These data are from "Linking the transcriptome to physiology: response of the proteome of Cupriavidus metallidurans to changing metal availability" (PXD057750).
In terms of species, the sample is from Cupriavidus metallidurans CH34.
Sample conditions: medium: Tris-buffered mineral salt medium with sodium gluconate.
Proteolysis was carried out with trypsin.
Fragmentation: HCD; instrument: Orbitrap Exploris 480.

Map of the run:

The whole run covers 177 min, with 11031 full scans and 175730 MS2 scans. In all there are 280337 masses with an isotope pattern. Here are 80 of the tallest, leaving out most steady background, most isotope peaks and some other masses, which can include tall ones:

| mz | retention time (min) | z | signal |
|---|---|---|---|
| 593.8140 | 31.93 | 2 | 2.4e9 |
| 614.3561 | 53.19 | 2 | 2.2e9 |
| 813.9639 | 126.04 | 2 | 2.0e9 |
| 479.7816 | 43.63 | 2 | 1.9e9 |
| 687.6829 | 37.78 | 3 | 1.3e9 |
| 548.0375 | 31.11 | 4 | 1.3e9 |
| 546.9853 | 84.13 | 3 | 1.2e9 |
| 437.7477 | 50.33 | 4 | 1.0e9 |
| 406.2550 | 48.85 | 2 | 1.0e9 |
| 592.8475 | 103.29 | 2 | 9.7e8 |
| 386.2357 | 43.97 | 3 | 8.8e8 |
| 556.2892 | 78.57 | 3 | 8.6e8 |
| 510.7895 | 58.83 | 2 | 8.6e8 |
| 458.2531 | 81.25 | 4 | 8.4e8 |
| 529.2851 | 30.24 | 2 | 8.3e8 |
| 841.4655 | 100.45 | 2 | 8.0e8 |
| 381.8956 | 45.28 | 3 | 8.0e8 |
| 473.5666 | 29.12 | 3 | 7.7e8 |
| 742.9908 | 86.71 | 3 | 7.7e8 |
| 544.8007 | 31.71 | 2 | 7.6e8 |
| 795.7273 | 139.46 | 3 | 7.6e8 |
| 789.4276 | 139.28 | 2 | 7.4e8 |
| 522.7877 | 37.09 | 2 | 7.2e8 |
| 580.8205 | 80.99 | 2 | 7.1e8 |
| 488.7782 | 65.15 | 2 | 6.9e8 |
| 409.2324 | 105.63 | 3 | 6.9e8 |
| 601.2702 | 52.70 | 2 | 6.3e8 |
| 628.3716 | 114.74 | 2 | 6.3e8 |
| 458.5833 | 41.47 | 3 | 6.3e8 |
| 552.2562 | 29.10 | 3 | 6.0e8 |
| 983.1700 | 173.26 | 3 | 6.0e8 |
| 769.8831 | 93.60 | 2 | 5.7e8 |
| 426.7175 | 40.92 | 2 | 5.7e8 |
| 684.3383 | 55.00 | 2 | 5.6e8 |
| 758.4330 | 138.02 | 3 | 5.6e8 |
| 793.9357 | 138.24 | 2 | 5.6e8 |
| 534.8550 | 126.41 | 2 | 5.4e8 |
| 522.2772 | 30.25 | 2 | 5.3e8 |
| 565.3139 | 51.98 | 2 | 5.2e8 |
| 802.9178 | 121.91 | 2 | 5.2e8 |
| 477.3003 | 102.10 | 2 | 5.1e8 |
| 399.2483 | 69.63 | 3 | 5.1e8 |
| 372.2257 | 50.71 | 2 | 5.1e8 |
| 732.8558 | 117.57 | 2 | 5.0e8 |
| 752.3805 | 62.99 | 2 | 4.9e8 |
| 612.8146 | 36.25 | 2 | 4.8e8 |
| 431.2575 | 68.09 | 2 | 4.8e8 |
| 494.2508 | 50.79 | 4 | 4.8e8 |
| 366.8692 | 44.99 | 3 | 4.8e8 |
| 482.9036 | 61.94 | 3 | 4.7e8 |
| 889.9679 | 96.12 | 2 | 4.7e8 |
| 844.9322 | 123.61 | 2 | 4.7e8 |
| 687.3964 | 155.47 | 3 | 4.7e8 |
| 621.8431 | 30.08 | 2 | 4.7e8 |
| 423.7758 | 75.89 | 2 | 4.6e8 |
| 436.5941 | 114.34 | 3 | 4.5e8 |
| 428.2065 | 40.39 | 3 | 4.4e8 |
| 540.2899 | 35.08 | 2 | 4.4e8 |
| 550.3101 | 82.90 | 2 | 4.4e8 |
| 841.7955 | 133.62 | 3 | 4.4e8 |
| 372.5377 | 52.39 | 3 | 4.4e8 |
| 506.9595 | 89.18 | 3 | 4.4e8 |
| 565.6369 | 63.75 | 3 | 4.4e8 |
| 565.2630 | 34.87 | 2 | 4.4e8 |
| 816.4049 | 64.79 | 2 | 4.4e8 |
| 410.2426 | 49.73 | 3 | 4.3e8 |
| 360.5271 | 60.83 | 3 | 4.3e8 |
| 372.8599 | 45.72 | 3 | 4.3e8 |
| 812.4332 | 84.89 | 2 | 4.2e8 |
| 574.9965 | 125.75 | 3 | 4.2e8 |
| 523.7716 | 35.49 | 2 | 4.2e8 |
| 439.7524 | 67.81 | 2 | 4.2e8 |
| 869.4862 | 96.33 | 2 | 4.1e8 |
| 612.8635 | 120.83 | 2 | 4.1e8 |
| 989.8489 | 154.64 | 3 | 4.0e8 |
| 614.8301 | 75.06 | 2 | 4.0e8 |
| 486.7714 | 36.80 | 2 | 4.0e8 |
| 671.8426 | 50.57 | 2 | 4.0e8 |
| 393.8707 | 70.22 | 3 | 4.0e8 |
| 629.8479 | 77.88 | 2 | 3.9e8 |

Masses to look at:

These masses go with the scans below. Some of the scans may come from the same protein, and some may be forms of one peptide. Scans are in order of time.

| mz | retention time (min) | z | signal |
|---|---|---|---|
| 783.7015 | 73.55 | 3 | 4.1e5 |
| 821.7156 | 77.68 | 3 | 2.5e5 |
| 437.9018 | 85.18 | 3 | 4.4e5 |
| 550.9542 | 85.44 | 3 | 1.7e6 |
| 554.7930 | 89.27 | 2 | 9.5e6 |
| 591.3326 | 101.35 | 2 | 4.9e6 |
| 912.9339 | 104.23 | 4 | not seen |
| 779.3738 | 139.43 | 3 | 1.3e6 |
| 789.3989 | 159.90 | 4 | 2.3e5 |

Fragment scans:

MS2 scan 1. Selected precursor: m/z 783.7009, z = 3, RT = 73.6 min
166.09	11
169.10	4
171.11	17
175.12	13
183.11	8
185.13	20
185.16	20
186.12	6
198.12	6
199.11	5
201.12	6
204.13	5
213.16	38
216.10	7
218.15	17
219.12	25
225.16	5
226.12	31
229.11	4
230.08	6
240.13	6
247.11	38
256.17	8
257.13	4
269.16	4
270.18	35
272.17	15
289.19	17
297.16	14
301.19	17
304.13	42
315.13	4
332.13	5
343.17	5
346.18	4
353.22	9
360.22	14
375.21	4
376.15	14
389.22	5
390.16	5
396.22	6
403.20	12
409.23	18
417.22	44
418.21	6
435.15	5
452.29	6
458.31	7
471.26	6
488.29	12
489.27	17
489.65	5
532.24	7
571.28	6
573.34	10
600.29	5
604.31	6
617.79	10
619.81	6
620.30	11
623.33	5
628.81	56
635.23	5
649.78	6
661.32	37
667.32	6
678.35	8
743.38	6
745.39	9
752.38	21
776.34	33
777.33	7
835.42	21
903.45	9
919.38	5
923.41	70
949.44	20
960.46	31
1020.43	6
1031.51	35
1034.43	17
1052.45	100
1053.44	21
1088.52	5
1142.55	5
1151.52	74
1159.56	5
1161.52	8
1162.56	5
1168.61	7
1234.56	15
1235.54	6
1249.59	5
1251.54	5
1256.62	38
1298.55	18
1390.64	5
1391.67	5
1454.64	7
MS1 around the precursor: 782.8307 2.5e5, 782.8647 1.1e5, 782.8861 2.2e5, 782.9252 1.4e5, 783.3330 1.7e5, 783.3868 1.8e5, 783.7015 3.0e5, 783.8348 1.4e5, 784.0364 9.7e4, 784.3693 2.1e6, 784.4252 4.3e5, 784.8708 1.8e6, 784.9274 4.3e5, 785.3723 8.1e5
Peptide matches:
1. IAAANEYGFYSNVNPDVDHPR | 90%
Assignments:
y9-NH3: 1031.51
y7: 835.42
y8: 949.44
b2: 185.13
y3: 409.23
y2: 272.17
y1: 175.12
b3: 256.17
y7²⁺: 418.21
y11: 1249.59
y5: 623.33
y10: 1162.56

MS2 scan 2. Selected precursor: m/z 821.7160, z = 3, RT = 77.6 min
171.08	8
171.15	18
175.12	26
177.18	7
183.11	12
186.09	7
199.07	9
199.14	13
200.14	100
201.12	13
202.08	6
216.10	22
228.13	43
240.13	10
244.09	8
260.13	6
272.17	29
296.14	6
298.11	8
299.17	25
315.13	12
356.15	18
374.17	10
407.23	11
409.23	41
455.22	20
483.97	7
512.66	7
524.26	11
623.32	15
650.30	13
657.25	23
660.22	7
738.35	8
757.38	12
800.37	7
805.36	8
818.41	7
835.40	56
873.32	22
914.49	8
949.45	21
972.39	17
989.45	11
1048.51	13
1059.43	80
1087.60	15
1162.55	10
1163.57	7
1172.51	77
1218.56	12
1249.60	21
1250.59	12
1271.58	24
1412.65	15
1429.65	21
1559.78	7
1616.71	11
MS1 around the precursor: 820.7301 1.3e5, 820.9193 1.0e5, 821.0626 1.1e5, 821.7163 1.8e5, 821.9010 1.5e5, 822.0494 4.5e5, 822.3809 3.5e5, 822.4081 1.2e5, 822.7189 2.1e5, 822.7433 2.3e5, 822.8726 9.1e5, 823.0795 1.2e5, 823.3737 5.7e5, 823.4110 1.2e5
Compared with scan 1, this peptide measures about 114.05 Da heavier. Recurring here: that scan's y1, y2, y3, y5, y7, y8, y10 and y11. Shifted by that mass: that scan's b2 to 299.17 (b3 here).
Peptide matches:
1. NIAAANEYGFYSNVNPDVDHPR | 99%
Assignments:
a2: 200.14
y7: 835.40
b2: 228.13
y3: 409.23
y2: 272.17
y1: 175.12
b3: 299.17
NE-CO internal: 216.10
y11: 1249.60
y8: 949.45
y5: 623.32
y12: 1412.65
y9: 1048.51
ANE internal: 315.13
y4: 524.26
y10: 1162.55
y6: 738.35
NE internal: 244.09
AN internal: 186.09
y14-NH3²⁺: 800.37
SN internal: 202.08

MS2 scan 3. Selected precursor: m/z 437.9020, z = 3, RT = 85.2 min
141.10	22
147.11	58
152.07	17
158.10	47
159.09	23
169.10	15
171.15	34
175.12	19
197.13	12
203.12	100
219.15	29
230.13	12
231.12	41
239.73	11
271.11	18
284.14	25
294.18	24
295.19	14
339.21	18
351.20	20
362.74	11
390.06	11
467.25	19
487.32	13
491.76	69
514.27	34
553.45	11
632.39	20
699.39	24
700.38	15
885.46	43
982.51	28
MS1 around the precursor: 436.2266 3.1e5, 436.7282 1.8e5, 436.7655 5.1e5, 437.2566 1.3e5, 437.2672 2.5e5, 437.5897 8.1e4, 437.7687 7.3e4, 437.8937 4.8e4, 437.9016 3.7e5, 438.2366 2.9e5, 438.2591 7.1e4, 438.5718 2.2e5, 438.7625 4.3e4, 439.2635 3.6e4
Peptide matches:
1. MVVPWK[Carbamidomethyl]YGFK | 90%
Assignments:
a2: 203.12
y7²⁺: 491.76
y1: 147.11
y6: 885.46
b2: 231.12
y4: 514.27
y7: 982.51
PW internal: 284.14
y2: 294.18
y5: 699.39
imm(W): 159.09
y3: 351.20
VP internal: 197.13

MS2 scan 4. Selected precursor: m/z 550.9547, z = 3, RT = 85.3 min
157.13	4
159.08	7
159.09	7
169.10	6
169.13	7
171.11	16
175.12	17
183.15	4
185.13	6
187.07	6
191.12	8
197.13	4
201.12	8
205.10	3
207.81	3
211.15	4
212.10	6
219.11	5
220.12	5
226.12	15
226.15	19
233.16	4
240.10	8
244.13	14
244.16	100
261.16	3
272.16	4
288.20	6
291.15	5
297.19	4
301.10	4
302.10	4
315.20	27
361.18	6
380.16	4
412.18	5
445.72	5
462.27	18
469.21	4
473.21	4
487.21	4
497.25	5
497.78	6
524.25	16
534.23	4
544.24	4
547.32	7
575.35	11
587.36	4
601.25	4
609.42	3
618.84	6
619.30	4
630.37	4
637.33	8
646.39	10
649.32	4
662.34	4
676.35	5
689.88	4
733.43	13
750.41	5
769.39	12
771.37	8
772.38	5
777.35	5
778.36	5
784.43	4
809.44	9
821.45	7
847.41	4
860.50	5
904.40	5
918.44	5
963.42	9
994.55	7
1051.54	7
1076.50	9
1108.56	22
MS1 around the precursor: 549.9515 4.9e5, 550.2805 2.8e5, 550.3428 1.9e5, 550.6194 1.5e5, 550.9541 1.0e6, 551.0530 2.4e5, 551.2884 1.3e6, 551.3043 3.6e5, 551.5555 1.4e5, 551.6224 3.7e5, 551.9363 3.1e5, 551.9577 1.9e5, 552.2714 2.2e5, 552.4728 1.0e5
Peptide matches:
1. IGEDKGGGGFSALFAPK | 99%
Assignments:
y2: 244.16
y3: 315.20
y12: 1108.56
y2-H2O: 226.15
y4: 462.27
b2: 171.11
DK internal: 244.13
y7: 733.43
y16²⁺: 769.39
y5: 575.35
y6: 646.39
b12: 1076.50
b9: 771.37
FA-CO internal: 191.12
SA internal: 159.08
y11: 1051.54
y10: 994.55
y10²⁺: 497.78
AP internal: 169.10
y13²⁺: 618.84
AL internal: 185.13
GE internal: 187.07
y14²⁺: 676.35
b10: 918.44
FA internal: 219.11
AL-CO internal: 157.13
y3-H2O: 297.19
a3: 272.16
GED internal: 302.10

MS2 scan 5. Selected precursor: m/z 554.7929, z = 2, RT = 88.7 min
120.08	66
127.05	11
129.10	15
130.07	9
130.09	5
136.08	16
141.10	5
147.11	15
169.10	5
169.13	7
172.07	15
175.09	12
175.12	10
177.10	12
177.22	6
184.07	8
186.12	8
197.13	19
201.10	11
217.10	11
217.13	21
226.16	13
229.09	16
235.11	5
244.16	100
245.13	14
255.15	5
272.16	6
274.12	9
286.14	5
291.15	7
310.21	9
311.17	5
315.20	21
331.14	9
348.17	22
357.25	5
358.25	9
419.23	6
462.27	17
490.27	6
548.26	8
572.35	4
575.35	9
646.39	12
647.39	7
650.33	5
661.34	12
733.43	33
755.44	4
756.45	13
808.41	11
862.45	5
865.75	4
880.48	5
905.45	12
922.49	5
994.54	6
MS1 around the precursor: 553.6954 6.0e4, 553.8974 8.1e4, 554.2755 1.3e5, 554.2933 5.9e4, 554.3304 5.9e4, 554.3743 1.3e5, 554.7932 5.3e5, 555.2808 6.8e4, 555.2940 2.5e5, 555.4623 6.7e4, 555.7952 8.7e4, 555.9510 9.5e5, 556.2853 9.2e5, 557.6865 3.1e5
Compared with scan 4, the neutral mass is about 542.27 Da lighter. Shared peaks include that scan's y2, y3, y4, y5, y6, y7 and y10. Shifted by that mass: scan 4's b9 to 229.09 (b4 here).
Peptide matches:
1. GGGGFSALFAPK | 99%
Assignments:
y2: 244.16
imm(F): 120.08
y7: 733.43
y3: 315.20
y4: 462.27
b4: 229.09
b3: 172.07
y1-H2O: 129.10
y1: 147.11
y2-H2O: 226.16
y6: 646.39
a4: 201.10
y5: 575.35
y10: 994.54
FSAL internal: 419.23
SAL internal: 272.16
y1-NH3: 130.09
AP-CO internal: 141.10
y8: 880.48
AP internal: 169.10

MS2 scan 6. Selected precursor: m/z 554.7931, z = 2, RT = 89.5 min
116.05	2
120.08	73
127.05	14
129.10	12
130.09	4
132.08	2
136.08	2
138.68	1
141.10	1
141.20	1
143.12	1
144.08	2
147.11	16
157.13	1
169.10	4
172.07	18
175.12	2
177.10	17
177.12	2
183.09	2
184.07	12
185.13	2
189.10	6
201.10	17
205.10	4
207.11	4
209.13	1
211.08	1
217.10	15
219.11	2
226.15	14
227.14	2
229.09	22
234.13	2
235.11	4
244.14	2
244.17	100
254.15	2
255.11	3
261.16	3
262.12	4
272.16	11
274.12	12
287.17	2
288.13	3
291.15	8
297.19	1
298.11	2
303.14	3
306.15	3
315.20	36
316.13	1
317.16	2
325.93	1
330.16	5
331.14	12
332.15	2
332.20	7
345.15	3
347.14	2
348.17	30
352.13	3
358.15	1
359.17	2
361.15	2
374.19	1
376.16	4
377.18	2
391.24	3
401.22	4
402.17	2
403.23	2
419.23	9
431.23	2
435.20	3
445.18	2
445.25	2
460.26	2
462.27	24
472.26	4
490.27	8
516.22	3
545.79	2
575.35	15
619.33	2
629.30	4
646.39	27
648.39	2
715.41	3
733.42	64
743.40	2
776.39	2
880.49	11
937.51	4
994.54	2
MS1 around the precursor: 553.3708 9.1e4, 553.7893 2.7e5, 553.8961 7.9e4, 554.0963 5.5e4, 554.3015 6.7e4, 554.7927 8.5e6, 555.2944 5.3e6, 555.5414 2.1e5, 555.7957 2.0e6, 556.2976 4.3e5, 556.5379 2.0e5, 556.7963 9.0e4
The same precursor as scan 5. Recurring here: that scan's y2, y3, y4, y5, y6, y7, y8 and y10.
Peptide matches:
1. GGGGFSALFAPK | 99%
Assignments:
y2: 244.17
imm(F): 120.08
y7: 733.42
y3: 315.20
a5: 348.17
y6: 646.39
y4: 462.27
b4: 229.09
b3: 172.07
a4: 201.10
GF-CO internal: 177.10
y1: 147.11
FS-H2O internal: 217.10
y5: 575.35
y2-H2O: 226.15
y1-H2O: 129.10
y8: 880.49
SAL internal: 272.16
FSAL internal: 419.23
ALF internal: 332.20
GF internal: 205.10
GGF internal: 262.12
y9: 937.51
y1-NH3: 130.09
FS internal: 235.11
b5: 376.16
b8-H2O: 629.30
FS-CO internal: 207.11
AP internal: 169.10
b7-H2O: 516.22
FSA internal: 306.15
FSA-H2O internal: 288.13
y7-H2O: 715.41
LF internal: 261.16
SAL-H2O internal: 254.15
b6-H2O: 445.18
y10: 994.54
AL internal: 185.13
y4-NH3: 445.25
y2-NH3: 227.14
FA internal: 219.11
p-H2O²⁺: 545.79
a3: 144.08
ALFA internal: 403.23
y9-H2O²⁺: 460.26
AL-CO internal: 157.13
y3-H2O: 297.19
b4-H2O: 211.08
AP-CO internal: 141.10
b5-H2O: 358.15

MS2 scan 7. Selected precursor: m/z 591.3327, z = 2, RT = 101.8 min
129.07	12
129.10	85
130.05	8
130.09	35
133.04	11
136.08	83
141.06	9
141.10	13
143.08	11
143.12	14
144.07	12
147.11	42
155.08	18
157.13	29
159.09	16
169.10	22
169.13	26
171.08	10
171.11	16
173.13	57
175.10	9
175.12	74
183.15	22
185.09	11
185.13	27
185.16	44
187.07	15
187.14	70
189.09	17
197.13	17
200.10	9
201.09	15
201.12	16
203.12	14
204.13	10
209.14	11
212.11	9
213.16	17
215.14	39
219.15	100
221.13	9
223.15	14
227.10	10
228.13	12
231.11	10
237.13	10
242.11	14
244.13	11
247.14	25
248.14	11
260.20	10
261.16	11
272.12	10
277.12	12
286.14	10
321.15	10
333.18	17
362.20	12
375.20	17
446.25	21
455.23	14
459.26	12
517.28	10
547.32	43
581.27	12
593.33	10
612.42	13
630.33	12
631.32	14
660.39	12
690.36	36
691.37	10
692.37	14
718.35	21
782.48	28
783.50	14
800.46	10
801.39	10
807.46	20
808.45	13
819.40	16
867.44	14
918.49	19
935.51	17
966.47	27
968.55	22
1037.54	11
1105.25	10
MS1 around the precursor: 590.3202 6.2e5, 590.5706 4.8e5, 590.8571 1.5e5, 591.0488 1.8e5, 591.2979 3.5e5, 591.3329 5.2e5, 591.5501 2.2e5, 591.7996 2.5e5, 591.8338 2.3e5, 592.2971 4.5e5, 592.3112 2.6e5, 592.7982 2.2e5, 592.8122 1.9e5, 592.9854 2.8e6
Peptide matches:
1. FVQFITLADK | 99%
Assignments:
a2: 219.15
y1-H2O: 129.10
y5: 547.32
y1: 147.11
y1-NH3: 130.09
b2: 247.14
y4: 446.25
y7: 807.46
y8-NH3: 918.49
y3: 333.18
b3: 375.20
y8: 935.51
y6: 660.39
y8-H2O²⁺: 459.26
y2-H2O: 244.13

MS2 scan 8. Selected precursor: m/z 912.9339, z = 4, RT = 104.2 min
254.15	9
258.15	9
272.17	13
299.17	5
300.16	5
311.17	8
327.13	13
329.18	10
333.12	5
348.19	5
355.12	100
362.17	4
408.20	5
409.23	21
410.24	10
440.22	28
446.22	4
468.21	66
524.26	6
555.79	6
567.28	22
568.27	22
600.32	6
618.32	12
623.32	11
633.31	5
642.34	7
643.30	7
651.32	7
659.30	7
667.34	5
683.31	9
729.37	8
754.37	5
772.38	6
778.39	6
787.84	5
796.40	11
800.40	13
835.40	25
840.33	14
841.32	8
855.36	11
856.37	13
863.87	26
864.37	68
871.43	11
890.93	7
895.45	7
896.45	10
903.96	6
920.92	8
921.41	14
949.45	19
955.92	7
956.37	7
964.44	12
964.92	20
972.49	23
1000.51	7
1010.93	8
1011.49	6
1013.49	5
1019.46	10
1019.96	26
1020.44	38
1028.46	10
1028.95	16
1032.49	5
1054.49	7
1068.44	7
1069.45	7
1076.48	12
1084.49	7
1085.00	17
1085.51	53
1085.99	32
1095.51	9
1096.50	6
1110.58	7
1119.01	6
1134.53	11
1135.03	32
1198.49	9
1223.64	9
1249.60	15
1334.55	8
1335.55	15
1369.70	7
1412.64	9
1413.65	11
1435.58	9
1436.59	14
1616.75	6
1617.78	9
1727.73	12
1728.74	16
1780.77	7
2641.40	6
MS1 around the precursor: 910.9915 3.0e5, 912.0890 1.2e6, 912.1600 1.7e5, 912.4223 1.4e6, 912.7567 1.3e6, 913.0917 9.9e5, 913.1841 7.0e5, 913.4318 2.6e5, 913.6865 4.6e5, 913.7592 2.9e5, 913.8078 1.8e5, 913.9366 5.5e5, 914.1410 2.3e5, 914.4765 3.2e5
Compared with scan 2, the neutral mass is about 1185.58 Da heavier. Recurring here: scan 2's y2, y3, y4, y5, y7, y8, y11 and y12.
Peptide matches:
1. FVDKQPPTSWNIAAANEYGFYSNVNPDVDHPR | 90%
Assignments:
y7: 835.40
y3: 409.23
y8: 949.45
y11: 1249.60
y2: 272.17
b5: 618.32
y5: 623.32
b8-NH3: 896.45
y12: 1412.64
b9: 1000.51
b8-H2O: 895.45
y4: 524.26
y29³⁺: 1096.50
b5-H2O: 600.32
b14²⁺: 778.39
y14: 1616.75
b3: 362.17
Apparently also in the isolation window: AGVKPDQVSEVIM[Oxidation]GQVLTAASGQNPAR [z=3] - y7 729.37, y8 800.40, y9 871.43, b11 1110.58

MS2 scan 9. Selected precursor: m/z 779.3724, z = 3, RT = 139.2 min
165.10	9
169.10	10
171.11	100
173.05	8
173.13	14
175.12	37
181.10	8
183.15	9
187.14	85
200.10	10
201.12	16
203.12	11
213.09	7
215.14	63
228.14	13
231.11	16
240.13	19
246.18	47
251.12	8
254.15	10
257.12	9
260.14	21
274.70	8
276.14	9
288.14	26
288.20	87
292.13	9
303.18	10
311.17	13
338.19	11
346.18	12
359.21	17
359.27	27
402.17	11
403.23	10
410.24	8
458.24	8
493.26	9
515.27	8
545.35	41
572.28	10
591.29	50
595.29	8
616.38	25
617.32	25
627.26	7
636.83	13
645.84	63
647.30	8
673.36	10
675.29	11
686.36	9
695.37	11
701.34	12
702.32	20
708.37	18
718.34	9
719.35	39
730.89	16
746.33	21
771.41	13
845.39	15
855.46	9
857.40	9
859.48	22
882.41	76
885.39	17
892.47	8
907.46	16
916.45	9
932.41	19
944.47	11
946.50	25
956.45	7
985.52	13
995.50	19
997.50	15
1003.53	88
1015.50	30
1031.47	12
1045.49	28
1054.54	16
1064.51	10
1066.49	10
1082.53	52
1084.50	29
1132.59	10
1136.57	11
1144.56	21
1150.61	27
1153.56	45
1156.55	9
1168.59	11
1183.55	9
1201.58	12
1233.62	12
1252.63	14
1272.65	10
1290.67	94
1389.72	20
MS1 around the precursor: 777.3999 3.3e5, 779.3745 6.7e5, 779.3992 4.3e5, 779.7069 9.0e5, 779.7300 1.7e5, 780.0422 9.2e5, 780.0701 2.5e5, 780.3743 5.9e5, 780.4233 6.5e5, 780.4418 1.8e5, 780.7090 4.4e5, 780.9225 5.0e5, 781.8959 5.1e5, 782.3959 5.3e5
Peptide matches:
1. TLMFN[Deamidated]GYGAQVASLYQGMDLR | 90%
Assignments:
y2: 288.20
a2: 187.14
y7: 882.41
b2: 215.14
y9: 1082.53
y5: 591.29
y10: 1153.56
y6: 719.35
y1: 175.12
y6-NH3: 702.32
y8: 995.50
y11: 1252.63
y6-H2O: 701.34
b3: 346.18
y3: 403.23
y9-H2O: 1064.51
YGA internal: 292.13
b11: 1183.55
GAQ internal: 257.12

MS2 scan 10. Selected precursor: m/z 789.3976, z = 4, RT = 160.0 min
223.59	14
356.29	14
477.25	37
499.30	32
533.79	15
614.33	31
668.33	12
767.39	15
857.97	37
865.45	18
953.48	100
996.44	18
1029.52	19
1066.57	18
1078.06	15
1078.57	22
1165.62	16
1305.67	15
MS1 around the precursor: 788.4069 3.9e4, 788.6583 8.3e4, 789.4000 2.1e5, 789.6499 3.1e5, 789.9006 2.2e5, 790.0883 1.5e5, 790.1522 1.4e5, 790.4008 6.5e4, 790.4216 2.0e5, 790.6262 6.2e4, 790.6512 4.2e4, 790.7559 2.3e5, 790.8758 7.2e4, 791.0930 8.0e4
Peptide matches:
1. MDEAMHPLALLTFGLYGEVLPNQN[Deamidated]GAPVR | 60%
2. something unlisted | 40%
Assignments:
y9: 953.48
y9²⁺: 477.25
y5: 499.30
y6: 614.33
y10: 1066.57
b9: 996.44
y11: 1165.62
y10²⁺: 533.79

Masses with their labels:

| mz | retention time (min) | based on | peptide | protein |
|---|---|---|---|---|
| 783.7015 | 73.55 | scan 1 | IAAANEYGFYSNVNPDVDHPR | yedY |
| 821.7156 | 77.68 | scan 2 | NIAAANEYGFYSNVNPDVDHPR | yedY |
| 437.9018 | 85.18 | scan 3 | MVVPWK[Carbamidomethyl]YGFK | yedY |
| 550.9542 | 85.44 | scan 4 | IGEDKGGGGFSALFAPK | yedY |
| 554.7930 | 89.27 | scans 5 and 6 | GGGGFSALFAPK | yedY |
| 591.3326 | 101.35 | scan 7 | FVQFITLADK | yedY |
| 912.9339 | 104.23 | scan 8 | FVDKQPPTSWNIAAANEYGFYSNVNPDVDHPR | yedY |
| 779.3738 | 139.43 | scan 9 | TLMFN[Deamidated]GYGAQVASLYQGMDLR | yedY |
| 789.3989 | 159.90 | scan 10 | MDEAMHPLALLTFGLYGEVLPNQN[Deamidated]GAPVR (uncertain) | yedY, if the peptide is right |

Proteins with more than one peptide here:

- Scans 1, 2, 3, 4, 5, 6, 7, 8 and 9: 8 peptides of Protein-methionine-sulfoxide reductase catalytic subunit MsrP (yedY, Q1LI76). These scans cover residues 176-185, 235-244, 254-285, 294-310 and 313-333 of its 336 residues. Scan 10 may belong here too.